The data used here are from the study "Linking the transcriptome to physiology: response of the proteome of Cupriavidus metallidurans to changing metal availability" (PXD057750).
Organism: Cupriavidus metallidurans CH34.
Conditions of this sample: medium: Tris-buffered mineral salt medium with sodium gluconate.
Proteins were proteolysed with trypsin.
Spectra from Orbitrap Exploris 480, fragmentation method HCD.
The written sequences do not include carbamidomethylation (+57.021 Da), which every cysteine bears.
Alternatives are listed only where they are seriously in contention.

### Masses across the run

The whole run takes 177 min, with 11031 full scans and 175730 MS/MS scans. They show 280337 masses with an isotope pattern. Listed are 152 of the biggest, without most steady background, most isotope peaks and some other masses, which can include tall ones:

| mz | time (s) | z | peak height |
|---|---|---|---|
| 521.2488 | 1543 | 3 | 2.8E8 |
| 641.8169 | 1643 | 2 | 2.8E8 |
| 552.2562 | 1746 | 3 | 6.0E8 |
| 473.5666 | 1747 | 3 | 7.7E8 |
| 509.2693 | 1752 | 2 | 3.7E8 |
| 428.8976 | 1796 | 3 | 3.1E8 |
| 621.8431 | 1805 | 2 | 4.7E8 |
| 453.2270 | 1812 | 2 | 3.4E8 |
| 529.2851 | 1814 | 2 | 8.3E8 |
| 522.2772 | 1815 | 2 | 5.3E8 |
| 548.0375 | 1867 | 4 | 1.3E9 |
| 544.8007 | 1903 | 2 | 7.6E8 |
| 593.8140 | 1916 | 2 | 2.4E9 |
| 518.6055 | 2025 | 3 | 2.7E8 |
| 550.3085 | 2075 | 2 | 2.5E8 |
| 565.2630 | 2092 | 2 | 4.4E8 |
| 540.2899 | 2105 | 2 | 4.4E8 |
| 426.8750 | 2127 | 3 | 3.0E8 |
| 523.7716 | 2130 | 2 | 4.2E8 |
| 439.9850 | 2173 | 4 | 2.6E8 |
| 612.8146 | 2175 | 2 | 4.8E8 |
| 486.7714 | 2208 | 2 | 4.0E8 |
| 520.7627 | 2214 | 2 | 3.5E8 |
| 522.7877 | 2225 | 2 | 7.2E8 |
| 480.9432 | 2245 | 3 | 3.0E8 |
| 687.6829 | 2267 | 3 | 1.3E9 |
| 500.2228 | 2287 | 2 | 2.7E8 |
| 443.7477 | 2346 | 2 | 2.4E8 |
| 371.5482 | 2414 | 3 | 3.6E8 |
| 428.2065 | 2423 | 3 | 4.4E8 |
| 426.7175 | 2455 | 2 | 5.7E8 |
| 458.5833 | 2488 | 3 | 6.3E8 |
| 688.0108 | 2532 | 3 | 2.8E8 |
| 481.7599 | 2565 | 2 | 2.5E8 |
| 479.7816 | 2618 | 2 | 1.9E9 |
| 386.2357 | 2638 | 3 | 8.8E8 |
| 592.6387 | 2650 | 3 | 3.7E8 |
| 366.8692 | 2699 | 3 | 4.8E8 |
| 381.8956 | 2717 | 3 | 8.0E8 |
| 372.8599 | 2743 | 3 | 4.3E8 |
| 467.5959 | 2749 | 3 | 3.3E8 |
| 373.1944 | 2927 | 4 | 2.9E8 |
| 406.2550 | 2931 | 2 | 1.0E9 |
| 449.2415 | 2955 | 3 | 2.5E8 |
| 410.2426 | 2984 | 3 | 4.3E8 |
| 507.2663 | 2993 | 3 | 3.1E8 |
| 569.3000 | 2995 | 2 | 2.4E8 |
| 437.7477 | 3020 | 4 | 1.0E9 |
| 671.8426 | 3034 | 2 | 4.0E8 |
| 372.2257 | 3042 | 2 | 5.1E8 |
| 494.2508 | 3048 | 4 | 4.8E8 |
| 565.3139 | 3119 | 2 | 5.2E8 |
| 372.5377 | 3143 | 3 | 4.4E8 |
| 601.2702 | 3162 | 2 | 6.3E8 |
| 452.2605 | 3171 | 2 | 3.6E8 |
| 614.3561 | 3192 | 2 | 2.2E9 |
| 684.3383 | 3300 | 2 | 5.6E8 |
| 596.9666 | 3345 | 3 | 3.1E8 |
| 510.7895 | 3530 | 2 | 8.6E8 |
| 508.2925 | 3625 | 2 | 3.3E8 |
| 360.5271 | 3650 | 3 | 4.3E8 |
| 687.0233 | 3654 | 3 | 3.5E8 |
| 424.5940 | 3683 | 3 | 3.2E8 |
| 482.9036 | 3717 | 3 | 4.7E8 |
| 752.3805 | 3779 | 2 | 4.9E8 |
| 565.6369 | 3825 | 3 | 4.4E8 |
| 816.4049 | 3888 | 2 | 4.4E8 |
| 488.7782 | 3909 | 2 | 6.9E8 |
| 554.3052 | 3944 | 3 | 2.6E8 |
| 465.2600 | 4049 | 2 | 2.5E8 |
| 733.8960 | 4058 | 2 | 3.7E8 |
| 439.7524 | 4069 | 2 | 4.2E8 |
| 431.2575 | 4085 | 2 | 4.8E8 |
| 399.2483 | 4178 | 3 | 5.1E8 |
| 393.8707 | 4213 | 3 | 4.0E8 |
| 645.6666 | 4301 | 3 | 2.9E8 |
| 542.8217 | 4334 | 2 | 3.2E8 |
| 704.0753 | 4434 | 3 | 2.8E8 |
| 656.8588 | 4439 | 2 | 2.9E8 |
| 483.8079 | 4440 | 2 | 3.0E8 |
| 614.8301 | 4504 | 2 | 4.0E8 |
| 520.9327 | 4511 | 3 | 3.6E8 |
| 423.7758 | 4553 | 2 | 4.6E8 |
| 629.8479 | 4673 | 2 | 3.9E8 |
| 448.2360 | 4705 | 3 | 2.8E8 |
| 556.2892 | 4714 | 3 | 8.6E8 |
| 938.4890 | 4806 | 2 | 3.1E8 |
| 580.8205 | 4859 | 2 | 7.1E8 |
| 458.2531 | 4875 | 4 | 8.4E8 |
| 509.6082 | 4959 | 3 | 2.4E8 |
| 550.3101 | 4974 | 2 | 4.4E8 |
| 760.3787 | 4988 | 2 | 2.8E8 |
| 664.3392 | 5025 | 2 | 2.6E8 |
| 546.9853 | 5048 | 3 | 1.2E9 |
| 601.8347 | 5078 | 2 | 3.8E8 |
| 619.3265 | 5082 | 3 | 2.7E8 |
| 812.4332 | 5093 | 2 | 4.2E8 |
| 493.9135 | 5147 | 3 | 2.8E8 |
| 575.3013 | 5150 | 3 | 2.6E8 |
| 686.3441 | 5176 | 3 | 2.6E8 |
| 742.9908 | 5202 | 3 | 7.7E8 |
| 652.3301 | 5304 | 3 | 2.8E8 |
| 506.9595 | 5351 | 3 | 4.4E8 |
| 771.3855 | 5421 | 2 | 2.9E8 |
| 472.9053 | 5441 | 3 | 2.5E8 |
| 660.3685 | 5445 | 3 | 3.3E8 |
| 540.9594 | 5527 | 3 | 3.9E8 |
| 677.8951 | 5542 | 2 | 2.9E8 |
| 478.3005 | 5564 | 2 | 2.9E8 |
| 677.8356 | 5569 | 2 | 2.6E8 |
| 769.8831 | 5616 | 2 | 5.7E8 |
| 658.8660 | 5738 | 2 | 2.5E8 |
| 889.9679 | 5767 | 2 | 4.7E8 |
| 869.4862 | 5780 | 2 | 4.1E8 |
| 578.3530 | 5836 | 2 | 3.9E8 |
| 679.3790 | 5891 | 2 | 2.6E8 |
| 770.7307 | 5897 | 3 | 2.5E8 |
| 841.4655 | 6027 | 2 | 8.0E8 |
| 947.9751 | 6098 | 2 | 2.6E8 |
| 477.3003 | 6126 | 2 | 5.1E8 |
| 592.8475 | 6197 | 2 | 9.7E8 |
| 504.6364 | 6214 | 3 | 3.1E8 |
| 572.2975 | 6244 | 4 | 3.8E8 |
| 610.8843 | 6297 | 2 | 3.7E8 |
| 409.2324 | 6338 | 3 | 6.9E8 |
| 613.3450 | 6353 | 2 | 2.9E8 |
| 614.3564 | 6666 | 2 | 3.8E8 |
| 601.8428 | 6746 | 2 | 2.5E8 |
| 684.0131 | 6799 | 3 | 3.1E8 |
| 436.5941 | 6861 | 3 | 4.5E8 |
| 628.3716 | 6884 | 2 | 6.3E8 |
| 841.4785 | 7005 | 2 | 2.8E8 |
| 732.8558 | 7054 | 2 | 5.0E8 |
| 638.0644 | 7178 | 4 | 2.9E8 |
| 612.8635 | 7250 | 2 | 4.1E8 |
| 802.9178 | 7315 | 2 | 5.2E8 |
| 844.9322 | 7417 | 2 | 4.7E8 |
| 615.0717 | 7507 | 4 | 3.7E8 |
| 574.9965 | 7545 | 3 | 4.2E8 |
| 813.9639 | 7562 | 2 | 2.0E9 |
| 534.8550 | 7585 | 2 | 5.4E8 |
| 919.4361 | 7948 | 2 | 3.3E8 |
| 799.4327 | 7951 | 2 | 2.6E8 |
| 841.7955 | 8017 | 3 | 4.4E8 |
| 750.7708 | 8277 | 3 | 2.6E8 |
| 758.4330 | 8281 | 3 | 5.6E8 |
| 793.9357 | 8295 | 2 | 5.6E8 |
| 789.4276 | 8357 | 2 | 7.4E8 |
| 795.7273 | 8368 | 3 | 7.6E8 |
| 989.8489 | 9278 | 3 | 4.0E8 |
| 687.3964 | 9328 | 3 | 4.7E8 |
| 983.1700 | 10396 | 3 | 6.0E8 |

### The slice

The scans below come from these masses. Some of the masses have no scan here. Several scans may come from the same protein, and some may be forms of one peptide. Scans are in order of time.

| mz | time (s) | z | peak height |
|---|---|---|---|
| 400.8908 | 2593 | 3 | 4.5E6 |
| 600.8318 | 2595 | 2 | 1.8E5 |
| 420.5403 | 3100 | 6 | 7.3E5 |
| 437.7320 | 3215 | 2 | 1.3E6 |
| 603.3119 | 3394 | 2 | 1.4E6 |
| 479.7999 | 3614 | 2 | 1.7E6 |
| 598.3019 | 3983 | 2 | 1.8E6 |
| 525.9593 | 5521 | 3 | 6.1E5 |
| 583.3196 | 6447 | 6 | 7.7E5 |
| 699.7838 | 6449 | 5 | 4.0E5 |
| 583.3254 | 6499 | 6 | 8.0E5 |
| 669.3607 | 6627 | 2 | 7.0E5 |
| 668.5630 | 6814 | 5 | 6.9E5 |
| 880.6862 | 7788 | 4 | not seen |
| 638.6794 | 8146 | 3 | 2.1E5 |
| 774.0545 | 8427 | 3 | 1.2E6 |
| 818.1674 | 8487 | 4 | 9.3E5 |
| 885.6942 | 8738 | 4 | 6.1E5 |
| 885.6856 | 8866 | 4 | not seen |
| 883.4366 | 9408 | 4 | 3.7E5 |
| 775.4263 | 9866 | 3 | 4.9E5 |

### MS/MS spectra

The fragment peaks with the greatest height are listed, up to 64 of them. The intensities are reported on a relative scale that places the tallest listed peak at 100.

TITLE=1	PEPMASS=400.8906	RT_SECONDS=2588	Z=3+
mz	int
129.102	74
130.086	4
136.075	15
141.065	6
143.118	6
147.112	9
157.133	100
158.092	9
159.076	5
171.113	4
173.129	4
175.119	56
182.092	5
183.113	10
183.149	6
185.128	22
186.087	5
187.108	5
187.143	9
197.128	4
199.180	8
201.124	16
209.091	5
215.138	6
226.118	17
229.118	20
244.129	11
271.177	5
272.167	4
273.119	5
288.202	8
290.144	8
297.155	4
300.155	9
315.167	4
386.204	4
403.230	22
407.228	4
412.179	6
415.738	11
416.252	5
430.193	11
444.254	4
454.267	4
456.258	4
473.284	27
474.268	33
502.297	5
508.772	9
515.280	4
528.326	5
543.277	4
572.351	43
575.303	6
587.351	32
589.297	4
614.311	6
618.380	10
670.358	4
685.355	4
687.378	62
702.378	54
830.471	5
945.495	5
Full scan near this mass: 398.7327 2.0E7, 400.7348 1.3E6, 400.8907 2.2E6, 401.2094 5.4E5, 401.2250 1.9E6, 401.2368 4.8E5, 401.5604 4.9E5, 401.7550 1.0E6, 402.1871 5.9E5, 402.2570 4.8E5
Peptide: ALADKDLALDR (near certain, 99%)
From: Glycine dehydrogenase (decarboxylating) (gcvP, Q1LHM2)
Peak assignments: {"y1": 175.119, "y2": 290.144, "y3": 403.230, "y4": 474.268, "y5": 587.351, "y6": 702.378, "y7": 830.471, "y7^2": 415.738, "y8": 945.495, "y9^2": 508.772, "b2": 185.128, "b6": 614.311, "b9^2": 456.258, "y1-NH3": 158.092, "y2-NH3": 273.119, "y3-NH3": 386.204, "y6-NH3": 685.355, "y7-NH3^2": 407.228, "a2": 157.133, "int. DL-CO": 201.124, "int. DL": 229.118, "int. DK": 244.129, "int. LAD": 300.155, "int. ADK": 315.167, "int. ADKD": 430.193}

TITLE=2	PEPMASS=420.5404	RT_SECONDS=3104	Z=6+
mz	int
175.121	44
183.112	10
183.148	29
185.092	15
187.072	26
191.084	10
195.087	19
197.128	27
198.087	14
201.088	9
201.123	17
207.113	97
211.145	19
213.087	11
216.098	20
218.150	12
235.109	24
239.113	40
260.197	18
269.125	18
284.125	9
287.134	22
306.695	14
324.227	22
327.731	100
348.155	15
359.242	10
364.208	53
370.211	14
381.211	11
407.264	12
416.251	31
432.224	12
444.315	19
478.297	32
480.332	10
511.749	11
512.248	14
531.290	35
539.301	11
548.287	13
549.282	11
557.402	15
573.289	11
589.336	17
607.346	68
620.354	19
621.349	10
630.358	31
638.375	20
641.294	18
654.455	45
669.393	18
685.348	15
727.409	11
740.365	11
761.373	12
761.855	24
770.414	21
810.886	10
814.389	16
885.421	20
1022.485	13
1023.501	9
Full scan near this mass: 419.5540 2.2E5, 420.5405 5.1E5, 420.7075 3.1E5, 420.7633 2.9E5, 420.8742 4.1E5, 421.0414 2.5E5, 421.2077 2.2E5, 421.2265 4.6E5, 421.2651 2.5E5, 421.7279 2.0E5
Peptide: QSAYLTHPVFNTHHAEHEMLR (near certain, 99%)
From: Glycine dehydrogenase (decarboxylating) (gcvP, Q1LHM2)
Peak assignments: {"y1": 175.121, "y4": 548.287, "y5": 685.348, "y6": 814.389, "y7": 885.421, "y8": 1022.485, "y8^2": 511.749, "y13^2": 810.886, "y14^3": 573.289, "b2": 216.098, "b3": 287.134, "b2-H2O": 198.087, "b3-H2O": 269.125, "b13-NH3^2": 740.365, "y8^2 isotope": 512.248}

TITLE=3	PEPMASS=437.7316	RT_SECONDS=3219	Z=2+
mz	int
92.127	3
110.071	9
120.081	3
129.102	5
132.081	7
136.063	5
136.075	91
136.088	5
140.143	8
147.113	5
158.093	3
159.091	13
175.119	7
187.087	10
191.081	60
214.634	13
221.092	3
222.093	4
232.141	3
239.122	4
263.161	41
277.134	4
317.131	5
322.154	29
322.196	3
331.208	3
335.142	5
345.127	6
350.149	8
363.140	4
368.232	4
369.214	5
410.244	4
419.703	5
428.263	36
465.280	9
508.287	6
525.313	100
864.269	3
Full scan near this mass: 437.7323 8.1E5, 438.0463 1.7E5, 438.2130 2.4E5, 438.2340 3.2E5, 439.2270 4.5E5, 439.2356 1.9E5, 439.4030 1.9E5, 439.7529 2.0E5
Peptide: YWPPVGR (near certain, 99%)
From: Glycine dehydrogenase (decarboxylating) (gcvP, Q1LHM2)
Peak assignments: {"y1": 175.119, "y2": 232.141, "y3": 331.208, "y4": 428.263, "y4^2": 214.634, "y5": 525.313, "y5^2": 263.161, "b2": 350.149, "y1-NH3": 158.093, "y5-NH3": 508.287, "a2": 322.154, "imm(Y)": 136.075, "imm(W)": 159.091}

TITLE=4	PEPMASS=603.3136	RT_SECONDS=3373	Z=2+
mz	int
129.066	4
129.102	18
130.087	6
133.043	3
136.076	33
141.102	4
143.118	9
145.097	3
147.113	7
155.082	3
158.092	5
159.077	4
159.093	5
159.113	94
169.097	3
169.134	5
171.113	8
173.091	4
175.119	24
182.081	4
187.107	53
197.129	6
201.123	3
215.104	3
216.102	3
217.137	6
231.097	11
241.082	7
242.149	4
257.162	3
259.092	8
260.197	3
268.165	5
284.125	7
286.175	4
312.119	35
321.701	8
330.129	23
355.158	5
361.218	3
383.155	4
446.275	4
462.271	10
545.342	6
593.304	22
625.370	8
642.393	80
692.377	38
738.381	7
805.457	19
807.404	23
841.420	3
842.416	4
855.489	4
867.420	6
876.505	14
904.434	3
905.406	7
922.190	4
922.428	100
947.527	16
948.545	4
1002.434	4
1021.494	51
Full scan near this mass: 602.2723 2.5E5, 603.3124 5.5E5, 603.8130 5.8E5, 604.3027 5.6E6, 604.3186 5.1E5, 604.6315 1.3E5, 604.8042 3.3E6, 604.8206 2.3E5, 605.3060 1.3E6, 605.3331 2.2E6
Peptide: EEAAYPVASLR (near certain, 99%)
From: Glycine dehydrogenase (decarboxylating) (gcvP, Q1LHM2)
Peak assignments: {"y1": 175.119, "y4": 446.275, "y5": 545.342, "y6": 642.393, "y6^2": 321.701, "y7": 805.457, "y8": 876.505, "y9": 947.527, "b2": 259.092, "b3": 330.129, "y1-NH3": 158.092, "y6-NH3": 625.370, "b2-H2O": 241.082, "b3-H2O": 312.119, "b4-H2O": 383.155, "a2": 231.097, "int. PVA": 268.165, "imm(Y)": 136.076}

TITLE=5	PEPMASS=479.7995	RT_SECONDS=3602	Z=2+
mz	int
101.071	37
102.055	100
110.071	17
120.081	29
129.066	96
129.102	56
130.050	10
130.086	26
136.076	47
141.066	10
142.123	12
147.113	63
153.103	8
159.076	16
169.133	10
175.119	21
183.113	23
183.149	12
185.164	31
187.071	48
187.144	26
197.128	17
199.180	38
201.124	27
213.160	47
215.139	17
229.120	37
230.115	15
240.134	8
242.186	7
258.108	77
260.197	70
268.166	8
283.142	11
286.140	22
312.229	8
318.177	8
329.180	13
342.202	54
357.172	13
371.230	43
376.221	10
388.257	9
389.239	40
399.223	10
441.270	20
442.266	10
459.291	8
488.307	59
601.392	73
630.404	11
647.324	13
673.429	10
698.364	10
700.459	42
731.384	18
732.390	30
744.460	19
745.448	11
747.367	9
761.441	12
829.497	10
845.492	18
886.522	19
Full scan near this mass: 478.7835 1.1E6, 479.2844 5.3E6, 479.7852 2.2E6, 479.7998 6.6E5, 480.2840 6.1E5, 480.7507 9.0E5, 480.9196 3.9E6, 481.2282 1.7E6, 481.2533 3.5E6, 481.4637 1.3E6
Peptide: LTATLAAGLK (near certain, 99%)
From: Glycine dehydrogenase (decarboxylating) (gcvP, Q1LHM2)
Peak assignments: {"y1": 147.113, "y2": 260.197, "y4": 388.257, "y5": 459.291, "y7": 673.429, "y8": 744.460, "b2": 215.139, "y1-H2O": 129.102, "y1-NH3": 130.086, "y2-H2O": 242.186, "y4-NH3": 371.230, "y5-NH3": 442.266, "b2-H2O": 197.128, "b3-H2O": 268.166, "a2": 187.144}
Apparently also in the isolation window: AGEVLVEIK (2+, m/z 479.28): b2 129.066, b3 258.108, y3 389.239, y4 488.307, y5 601.392, y6 700.459, y7 829.497, y8 886.522

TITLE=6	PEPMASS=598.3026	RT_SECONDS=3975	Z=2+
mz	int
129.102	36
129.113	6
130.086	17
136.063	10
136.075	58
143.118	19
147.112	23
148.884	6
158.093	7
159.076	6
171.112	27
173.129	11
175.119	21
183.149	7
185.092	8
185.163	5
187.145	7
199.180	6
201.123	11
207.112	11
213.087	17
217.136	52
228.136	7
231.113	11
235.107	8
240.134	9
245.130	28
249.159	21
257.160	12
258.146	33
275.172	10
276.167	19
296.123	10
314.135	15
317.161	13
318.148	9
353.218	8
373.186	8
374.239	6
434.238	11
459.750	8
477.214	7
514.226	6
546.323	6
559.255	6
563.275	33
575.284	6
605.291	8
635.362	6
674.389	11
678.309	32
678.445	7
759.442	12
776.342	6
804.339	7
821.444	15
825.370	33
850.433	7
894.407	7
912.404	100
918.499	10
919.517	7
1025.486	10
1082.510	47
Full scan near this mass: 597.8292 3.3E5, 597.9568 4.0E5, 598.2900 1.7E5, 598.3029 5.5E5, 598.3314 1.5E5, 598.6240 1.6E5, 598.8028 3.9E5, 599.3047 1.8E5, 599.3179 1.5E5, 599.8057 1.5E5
Peptide: IGISFDETASR (near certain, 99%)
From: Glycine dehydrogenase (decarboxylating) (gcvP, Q1LHM2)
Peak assignments: {"y1": 175.119, "y4": 434.238, "y5": 563.275, "y6": 678.309, "y7": 825.370, "y8": 912.404, "y9": 1025.486, "y10": 1082.510, "b2": 171.112, "y1-NH3": 158.093, "y8-H2O": 894.407, "b4-H2O": 353.218, "a2": 143.118, "int. GIS-H2O": 240.134, "int. GIS": 258.146, "imm(R)": 129.113}

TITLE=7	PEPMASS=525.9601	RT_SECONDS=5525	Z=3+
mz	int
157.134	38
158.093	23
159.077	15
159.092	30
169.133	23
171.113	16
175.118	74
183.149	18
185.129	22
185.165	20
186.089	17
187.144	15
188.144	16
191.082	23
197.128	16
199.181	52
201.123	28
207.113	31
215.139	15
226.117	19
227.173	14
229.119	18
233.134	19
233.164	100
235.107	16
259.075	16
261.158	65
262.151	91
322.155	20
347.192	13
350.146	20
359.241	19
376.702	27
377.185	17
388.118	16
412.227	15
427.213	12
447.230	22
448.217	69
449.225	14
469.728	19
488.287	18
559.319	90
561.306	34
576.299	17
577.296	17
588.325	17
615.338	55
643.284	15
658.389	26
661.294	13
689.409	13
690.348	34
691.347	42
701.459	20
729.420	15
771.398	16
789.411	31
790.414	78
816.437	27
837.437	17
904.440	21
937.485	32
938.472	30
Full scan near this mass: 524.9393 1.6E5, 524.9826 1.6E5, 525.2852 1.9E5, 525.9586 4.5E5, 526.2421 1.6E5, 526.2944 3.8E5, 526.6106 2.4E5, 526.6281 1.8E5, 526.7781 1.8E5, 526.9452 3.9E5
Peptide: FIDAMIAIRGEIAR (long shot, 30%)
From: Glycine dehydrogenase (decarboxylating) (gcvP, Q1LHM2), if the peptide is right
Peak assignments: {"y1": 175.118, "y3": 359.241, "y4": 488.287, "b2": 261.158, "b4": 447.230, "b6": 691.347, "y1-NH3": 158.093, "a2": 233.164}

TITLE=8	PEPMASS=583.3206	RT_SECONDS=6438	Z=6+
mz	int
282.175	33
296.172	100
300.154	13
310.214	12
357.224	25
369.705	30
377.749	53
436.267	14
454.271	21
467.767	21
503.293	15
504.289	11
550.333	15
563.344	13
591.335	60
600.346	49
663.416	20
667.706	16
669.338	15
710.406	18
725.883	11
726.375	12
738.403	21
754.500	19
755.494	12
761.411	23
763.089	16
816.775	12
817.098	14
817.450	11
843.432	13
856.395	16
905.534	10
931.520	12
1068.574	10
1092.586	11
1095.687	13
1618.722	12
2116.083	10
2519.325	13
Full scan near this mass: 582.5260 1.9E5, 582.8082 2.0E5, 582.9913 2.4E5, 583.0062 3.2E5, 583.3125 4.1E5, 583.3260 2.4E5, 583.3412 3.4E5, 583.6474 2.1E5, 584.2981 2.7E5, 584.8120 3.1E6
Peptide: RLSPHFPVLYTGQHGLVAHECILDLRPLQK (very likely, 90%)
From: Glycine dehydrogenase (decarboxylating) (gcvP, Q1LHM2)
Peak assignments: {"y6": 754.500, "y6^2": 377.749, "y9": 1095.687, "y12^2": 761.411, "y16^2": 931.520, "y19^2": 1092.586, "y21^3": 816.775, "b3": 357.224, "b4": 454.271, "b5": 591.335, "b5^2": 296.172, "b6": 738.403, "b6^2": 369.705, "b8^2": 467.767, "b4-H2O": 436.267, "b7-H2O": 817.450, "a5": 563.344, "a6": 710.406, "int. PVL": 310.214}

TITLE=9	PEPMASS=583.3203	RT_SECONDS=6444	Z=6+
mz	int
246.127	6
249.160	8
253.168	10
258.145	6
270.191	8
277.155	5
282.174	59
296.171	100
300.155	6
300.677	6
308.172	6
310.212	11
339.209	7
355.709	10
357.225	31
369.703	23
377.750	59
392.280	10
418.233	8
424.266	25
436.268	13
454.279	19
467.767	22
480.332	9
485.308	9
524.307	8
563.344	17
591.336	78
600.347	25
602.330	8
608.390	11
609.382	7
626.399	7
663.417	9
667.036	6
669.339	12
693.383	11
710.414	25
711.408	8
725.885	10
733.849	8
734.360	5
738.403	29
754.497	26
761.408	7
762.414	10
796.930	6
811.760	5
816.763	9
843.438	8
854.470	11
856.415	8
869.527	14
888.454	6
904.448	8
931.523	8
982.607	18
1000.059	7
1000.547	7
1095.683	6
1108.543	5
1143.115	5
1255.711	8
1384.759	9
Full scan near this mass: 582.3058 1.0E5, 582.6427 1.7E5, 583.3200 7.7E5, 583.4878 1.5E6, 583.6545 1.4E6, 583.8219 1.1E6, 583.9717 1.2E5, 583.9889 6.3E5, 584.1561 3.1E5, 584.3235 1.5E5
The same precursor as scan 8 and at about the same time. Recurring here: scan 8's b6^2, b8^2, y6, y6^2, y9, y12^2, y16^2 and y21^3.
Peptide: RLSPHFPVLYTGQHGLVAHECILDLRPLQK (near certain, 99%)
From: Glycine dehydrogenase (decarboxylating) (gcvP, Q1LHM2)
Peak assignments: {"y4": 485.308, "y6": 754.497, "y6^2": 377.750, "y7": 869.527, "y8": 982.607, "y9": 1095.683, "y10": 1255.711, "y11": 1384.759, "y12^2": 761.408, "y13^2": 796.930, "y16^2": 931.523, "y17^2": 1000.059, "y17^3": 667.036, "y20^2": 1143.115, "y20^3": 762.414, "y21^3": 816.763, "y22^3": 854.470, "b2": 270.191, "b3": 357.225, "b4": 454.279, "b5": 591.336, "b5^2": 296.171, "b6": 738.403, "b6^2": 369.703, "b7^2": 418.233, "b8^2": 467.767, "b9^2": 524.307, "y2-NH3": 258.145, "b2-NH3": 253.168, "b3-H2O": 339.209, "b4-H2O": 436.268, "a5": 563.344, "a6": 710.414, "int. LY-CO": 249.160, "int. LY": 277.155, "int. HGL": 308.172, "int. PVL": 310.212, "int. LRPL": 480.332}

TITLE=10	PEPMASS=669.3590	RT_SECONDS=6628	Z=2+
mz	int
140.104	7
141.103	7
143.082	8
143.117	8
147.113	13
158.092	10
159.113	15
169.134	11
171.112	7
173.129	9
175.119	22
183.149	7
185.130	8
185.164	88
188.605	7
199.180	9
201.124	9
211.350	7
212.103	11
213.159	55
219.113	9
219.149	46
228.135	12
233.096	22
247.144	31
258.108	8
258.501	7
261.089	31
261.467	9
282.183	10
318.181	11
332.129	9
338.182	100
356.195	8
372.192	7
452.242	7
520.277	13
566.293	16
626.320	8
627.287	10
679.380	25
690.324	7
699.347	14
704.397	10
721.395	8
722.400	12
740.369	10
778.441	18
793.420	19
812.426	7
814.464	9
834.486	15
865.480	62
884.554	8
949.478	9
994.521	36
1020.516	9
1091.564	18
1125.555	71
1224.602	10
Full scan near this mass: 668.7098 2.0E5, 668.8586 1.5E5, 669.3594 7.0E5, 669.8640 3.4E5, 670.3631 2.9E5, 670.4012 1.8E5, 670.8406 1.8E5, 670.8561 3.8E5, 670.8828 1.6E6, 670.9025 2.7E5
Peptide: LVMESVLLDYR (near certain, 99%)
From: DNA polymerase III, delta prime subunit (holB, Q1LMC0)
Peak assignments: {"y1": 175.119, "y2": 338.182, "y4": 566.293, "y5": 679.380, "y6": 778.441, "y7": 865.480, "y8": 994.521, "y9": 1125.555, "b2": 213.159, "y1-NH3": 158.092, "a2": 185.164, "int. ME-CO": 233.096, "int. ME": 261.089}

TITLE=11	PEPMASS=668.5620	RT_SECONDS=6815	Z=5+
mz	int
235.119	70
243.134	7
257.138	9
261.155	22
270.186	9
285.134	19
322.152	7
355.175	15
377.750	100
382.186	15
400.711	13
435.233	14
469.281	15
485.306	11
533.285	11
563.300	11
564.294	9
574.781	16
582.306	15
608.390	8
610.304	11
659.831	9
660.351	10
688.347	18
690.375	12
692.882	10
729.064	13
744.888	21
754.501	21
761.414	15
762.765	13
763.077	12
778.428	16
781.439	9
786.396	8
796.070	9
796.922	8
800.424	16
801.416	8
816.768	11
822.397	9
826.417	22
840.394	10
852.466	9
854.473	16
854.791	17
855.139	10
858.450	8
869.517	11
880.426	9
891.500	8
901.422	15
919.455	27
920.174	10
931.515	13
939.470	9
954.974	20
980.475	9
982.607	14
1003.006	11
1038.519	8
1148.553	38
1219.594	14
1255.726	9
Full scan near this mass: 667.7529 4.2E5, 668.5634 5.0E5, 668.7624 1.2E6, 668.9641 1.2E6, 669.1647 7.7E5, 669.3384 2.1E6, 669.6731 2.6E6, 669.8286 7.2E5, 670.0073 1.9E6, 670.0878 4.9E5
Compared with scan 9, this peptide measures about 156.10 Da lighter. Recurring here: scan 9's y7, y8, y10, y12^2, y13^2, y16^2, y21^3 and y22^3. Moved by the same mass: scan 9's b5 to 435.233 (b4 here), b6 to 582.306 (b5 here).
Peptide: LSPHFPVLYTGQHGLVAHECILDLRPLQK (very likely, 90%)
From: Glycine dehydrogenase (decarboxylating) (gcvP, Q1LHM2)
Peak assignments: {"y4": 485.306, "y6": 754.501, "y6^2": 377.750, "y7": 869.517, "y8": 982.607, "y10": 1255.726, "y11^2": 692.882, "y12^2": 761.414, "y13^2": 796.922, "y16^2": 931.515, "y21^3": 816.768, "y22^3": 854.473, "b4": 435.233, "b5": 582.306, "b7": 778.428, "b8": 891.500, "b21^3": 786.396, "b5-H2O": 564.294, "a3": 270.186, "int. SPH": 322.152, "int. PHF": 382.186}

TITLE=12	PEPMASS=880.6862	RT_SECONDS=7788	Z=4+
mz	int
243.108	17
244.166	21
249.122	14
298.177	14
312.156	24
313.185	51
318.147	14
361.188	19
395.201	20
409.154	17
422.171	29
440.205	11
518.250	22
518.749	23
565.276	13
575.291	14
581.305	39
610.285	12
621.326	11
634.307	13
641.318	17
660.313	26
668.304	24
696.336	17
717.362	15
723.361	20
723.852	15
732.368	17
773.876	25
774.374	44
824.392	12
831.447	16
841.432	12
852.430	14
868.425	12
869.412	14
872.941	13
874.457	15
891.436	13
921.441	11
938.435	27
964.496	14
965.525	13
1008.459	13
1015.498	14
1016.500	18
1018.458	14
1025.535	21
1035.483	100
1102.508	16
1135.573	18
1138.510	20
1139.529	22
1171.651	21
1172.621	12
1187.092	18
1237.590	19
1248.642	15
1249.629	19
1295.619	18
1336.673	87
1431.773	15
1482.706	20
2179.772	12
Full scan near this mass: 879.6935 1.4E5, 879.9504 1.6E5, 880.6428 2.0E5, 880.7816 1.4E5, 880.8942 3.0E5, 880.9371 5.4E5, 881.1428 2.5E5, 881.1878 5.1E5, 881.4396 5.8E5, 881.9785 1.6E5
Peptide: TFCIPHGGGGPGVGPVAVGAHLADFLPNQDSVGYR (very likely, 90%)
From: Glycine dehydrogenase (decarboxylating) (gcvP, Q1LHM2)
Peak assignments: {"y3": 395.201, "y5": 581.305, "y6": 696.336, "y7": 824.392, "y8": 938.435, "y9": 1035.483, "y9^2": 518.250, "y11": 1295.619, "y19^2": 1015.498, "b2": 249.122, "b3": 409.154, "b12": 1138.510, "b13": 1237.590, "y9-NH3": 1018.458, "y17-H2O^2": 921.441, "b13-H2O^2": 610.285, "y9^2 isotope": 518.749}

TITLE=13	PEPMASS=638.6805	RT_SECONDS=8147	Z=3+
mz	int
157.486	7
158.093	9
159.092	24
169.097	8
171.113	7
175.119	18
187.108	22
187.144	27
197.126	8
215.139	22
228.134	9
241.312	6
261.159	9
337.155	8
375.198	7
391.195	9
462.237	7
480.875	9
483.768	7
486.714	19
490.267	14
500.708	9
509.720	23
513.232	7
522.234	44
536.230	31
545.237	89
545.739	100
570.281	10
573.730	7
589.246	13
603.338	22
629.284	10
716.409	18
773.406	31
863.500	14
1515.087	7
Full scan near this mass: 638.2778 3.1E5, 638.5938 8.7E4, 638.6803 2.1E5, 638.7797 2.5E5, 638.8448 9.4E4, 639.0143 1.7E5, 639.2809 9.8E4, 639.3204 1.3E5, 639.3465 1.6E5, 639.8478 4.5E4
Peptide: TLEEPPPSTVFLLVTDR (very likely, 90%)
From: DNA polymerase III, delta prime subunit (holB, Q1LMC0)
Peak assignments: {"y1": 175.119, "y3": 391.195, "y4": 490.267, "y5": 603.338, "y7": 863.500, "b2": 215.139, "b5": 570.281, "y1-NH3": 158.093, "b2-H2O": 197.126, "a2": 187.144}

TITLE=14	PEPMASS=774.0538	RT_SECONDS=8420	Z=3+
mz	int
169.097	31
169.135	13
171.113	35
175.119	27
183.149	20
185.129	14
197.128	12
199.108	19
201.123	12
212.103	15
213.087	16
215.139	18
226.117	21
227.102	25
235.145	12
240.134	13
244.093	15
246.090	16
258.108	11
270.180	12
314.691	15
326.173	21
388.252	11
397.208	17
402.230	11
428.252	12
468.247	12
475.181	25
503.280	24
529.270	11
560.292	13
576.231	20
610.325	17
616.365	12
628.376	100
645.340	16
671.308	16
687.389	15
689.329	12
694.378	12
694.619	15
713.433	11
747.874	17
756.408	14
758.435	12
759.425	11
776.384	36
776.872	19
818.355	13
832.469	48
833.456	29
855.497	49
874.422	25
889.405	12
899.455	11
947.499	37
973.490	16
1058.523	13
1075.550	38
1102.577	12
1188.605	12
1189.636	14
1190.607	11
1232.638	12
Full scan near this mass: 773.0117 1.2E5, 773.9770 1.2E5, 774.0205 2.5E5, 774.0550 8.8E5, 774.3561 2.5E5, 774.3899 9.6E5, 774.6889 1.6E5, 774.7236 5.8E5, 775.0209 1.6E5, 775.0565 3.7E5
Peptide: AVPDFDTIEASVQDGFPATLAR (very likely, 90%)
From: Glycine dehydrogenase (decarboxylating) (gcvP, Q1LHM2)
Peak assignments: {"y1": 175.119, "y6": 628.376, "y6^2": 314.691, "y8": 832.469, "y9": 947.499, "y10": 1075.550, "b2": 171.113, "y10-NH3": 1058.523, "y10-H2O^2": 529.270, "int. PDFD": 475.181, "int. PDFDT": 576.231}

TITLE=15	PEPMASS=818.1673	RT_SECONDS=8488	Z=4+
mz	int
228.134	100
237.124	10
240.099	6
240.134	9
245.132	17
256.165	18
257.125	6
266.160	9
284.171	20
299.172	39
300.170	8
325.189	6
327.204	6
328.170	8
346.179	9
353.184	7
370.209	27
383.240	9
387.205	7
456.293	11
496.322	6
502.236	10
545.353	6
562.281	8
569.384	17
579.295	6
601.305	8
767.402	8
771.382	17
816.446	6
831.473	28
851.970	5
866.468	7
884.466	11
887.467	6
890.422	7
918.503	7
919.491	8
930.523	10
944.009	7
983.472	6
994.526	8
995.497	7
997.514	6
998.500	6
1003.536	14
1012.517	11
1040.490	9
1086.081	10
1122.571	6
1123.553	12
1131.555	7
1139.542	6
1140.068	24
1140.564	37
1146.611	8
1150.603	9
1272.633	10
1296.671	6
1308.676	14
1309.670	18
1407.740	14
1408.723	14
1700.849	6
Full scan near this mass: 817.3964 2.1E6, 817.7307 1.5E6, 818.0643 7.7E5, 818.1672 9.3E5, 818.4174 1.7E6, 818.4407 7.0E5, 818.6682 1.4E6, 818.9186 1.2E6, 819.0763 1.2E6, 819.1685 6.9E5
Peptide: NLAAIMITYPSTHGVFEQGVQQICDIVHK (near certain, 99%)
From: Glycine dehydrogenase (decarboxylating) (gcvP, Q1LHM2)
Peak assignments: {"y2": 284.171, "y3": 383.240, "y4": 496.322, "y6": 771.382, "y7": 884.466, "y8": 1012.517, "y11": 1296.671, "y14": 1700.849, "y20^2": 1140.068, "b2": 228.134, "b3": 299.172, "b4": 370.209, "y2-H2O": 266.160, "y8-H2O": 994.526, "y8-NH3": 995.497, "y9-H2O": 1122.571, "y9-NH3": 1123.553, "y9-NH3^2": 562.281, "y20-NH3^2": 1131.555, "b4-NH3": 353.184, "int. IM": 245.132, "int. LAA": 256.165, "int. QQ": 257.125, "int. MIT-H2O": 328.170, "int. MIT": 346.179, "int. AAIM": 387.205, "int. ICDI": 502.236, "y20^2 isotope": 1140.564}
Apparently also in the isolation window: VAEQLDAYYANADTVFDLPLAR (3+, m/z 819.08): y4 456.293, y7 831.473, b8 890.422, y10 1146.611

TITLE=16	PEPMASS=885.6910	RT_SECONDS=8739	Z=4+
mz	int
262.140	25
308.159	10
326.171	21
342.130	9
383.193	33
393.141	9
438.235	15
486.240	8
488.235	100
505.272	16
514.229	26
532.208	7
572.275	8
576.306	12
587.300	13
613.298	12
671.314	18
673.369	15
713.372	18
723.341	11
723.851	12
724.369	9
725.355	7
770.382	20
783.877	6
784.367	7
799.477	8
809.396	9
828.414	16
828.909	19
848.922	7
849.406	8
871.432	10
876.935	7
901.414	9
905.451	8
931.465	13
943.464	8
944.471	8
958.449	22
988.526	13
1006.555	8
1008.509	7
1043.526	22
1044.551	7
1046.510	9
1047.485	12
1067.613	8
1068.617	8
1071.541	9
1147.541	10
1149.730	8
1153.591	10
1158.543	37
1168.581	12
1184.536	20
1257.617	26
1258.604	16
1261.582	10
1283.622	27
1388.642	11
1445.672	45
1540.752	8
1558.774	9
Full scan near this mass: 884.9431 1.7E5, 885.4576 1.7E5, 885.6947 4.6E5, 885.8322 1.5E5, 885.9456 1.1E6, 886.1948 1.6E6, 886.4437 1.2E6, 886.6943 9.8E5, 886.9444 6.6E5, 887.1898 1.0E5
Peptide: TLGHTPLNATFFDTLTLETGFNTDAFHASATAR picked at isotope +1 (very likely, 90%)
From: Glycine dehydrogenase (decarboxylating) (gcvP, Q1LHM2)
Peak assignments: {"y5": 505.272, "y6": 576.306, "y7": 713.372, "y9": 931.465, "y10": 1046.510, "y11": 1147.541, "y11^3": 383.193, "y12": 1261.582, "y15^2": 783.877, "b11": 1153.591, "y23-NH3^2": 1258.604, "b10-H2O": 988.526, "b12-NH3": 1283.622}

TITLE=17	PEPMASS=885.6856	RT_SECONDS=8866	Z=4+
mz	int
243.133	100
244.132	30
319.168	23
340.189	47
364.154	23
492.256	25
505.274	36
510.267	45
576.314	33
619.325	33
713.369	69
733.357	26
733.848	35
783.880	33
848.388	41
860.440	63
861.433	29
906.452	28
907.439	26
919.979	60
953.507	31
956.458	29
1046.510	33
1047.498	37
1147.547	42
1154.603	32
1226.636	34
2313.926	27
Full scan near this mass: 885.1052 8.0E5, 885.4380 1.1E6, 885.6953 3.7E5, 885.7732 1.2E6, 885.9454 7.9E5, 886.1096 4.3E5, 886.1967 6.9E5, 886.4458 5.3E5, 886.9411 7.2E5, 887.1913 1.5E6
Peptide: TLGHTPLNATFFDTLTLETGFNTDAFHASATAR picked at isotope +1 (likely, 70%) / TLGHTPLN(deam)ATFFDTLTLETGFNTDAFHASATAR (long shot, 20%)
The extra dalton could be deamidation or an isotope peak.
From: Glycine dehydrogenase (decarboxylating) (gcvP, Q1LHM2)
Peak assignments (first sequence): {"y5": 505.274, "y6": 576.314, "y7": 713.369, "y8": 860.440, "y10": 1046.510, "y11": 1147.547, "y14^2": 733.357, "y15^2": 783.880, "y16^2": 848.388, "b5": 510.267, "y5-H2O^2": 244.132, "b5-H2O": 492.256, "int. LE": 243.133, "int. FDT": 364.154}

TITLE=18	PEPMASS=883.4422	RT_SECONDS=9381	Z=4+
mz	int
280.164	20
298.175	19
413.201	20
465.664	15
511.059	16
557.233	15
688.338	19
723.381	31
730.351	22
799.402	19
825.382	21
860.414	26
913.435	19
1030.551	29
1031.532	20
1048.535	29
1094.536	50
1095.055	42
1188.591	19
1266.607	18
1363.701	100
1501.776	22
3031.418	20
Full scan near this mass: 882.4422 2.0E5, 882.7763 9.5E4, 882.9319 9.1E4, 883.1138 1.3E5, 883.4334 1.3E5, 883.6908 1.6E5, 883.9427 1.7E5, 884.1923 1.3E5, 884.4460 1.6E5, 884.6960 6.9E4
Peptide: LNATSEMIPVTWPEFSNIHPFAPLDQTVGYR (toss-up, 60%)
From: Glycine dehydrogenase (decarboxylating) (gcvP, Q1LHM2), if the peptide is right
Peak assignments: {"y6": 723.381, "y9": 1048.535, "y12": 1363.701, "y19^2": 1094.536, "b8": 860.414, "int. PVT-H2O": 280.164, "int. PVT": 298.175}

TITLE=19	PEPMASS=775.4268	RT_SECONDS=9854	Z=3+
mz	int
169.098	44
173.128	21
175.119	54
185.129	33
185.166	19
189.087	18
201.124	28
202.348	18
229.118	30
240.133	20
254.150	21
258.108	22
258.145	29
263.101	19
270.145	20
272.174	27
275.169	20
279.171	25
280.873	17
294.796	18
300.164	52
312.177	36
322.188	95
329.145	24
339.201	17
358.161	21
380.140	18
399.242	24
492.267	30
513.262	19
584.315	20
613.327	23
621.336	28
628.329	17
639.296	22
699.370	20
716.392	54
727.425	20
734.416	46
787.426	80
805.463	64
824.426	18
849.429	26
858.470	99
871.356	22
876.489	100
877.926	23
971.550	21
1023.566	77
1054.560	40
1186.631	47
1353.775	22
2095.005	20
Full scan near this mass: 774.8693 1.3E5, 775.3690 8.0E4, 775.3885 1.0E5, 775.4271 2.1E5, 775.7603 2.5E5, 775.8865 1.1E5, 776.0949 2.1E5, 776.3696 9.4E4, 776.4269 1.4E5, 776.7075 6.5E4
Peptide: WLVGQLGSAAALDALAAAEQLQK (very likely, 90%)
From: DNA polymerase III, delta prime subunit (holB, Q1LMC0)
Peak assignments: {"y2": 275.169, "y6": 716.392, "y7": 787.426, "y8": 858.470, "y9": 971.550, "b3": 399.242, "b5": 584.315, "b11": 1054.560, "y2-NH3": 258.145, "y5-NH3": 628.329, "y6-NH3": 699.370, "b8-NH3": 824.426, "a2": 272.174, "int. AEQ": 329.145}

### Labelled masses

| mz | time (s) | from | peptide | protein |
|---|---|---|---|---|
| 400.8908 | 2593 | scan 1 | ALADKDLALDR | gcvP |
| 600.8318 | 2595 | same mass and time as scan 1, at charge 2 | ALADKDLALDR | gcvP |
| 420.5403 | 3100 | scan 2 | QSAYLTHPVFNTHHAEHEMLR | gcvP |
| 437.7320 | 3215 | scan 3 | YWPPVGR | gcvP |
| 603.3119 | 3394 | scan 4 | EEAAYPVASLR | gcvP |
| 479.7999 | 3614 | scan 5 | LTATLAAGLK | gcvP |
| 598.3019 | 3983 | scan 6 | IGISFDETASR | gcvP |
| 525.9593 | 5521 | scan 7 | FIDAMIAIRGEIAR (only a guess) | gcvP, if the peptide is right |
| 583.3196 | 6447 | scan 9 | RLSPHFPVLYTGQHGLVAHECILDLRPLQK | gcvP |
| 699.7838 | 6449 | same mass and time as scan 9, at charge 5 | RLSPHFPVLYTGQHGLVAHECILDLRPLQK | gcvP |
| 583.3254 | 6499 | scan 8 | RLSPHFPVLYTGQHGLVAHECILDLRPLQK | gcvP |
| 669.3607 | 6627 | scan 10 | LVMESVLLDYR | holB |
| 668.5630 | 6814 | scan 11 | LSPHFPVLYTGQHGLVAHECILDLRPLQK | gcvP |
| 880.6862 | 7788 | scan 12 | TFCIPHGGGGPGVGPVAVGAHLADFLPNQDSVGYR | gcvP |
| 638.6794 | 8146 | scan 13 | TLEEPPPSTVFLLVTDR | holB |
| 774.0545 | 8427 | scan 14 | AVPDFDTIEASVQDGFPATLAR | gcvP |
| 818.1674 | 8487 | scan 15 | NLAAIMITYPSTHGVFEQGVQQICDIVHK | gcvP |
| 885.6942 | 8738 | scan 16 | TLGHTPLNATFFDTLTLETGFNTDAFHASATAR picked at isotope +1 | gcvP |
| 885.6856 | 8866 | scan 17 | TLGHTPLNATFFDTLTLETGFNTDAFHASATAR picked at isotope +1 (uncertain) | gcvP |
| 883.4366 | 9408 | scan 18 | LNATSEMIPVTWPEFSNIHPFAPLDQTVGYR (uncertain) | gcvP, if the peptide is right |
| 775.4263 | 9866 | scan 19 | WLVGQLGSAAALDALAAAEQLQK | holB |

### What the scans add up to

- Scans 1, 2, 3, 4, 5, 6, 8, 9, 11, 12, 14, 15, 16 and 17: 12 peptides of Glycine dehydrogenase (decarboxylating) (gcvP, Q1LHM2). These scans cover residues 381-423, 435-445, 460-502, 506-516, 657-685, 721-755, 807-836, 931-941 and 945-951 of its 974 residues. Scans 7 and 18 may belong here too.
- Scans 10, 13 and 19: 3 peptides of DNA polymerase III, delta prime subunit (holB, Q1LMC0). These scans cover residues 149-165, 230-252 and 323-333 of its 337 residues.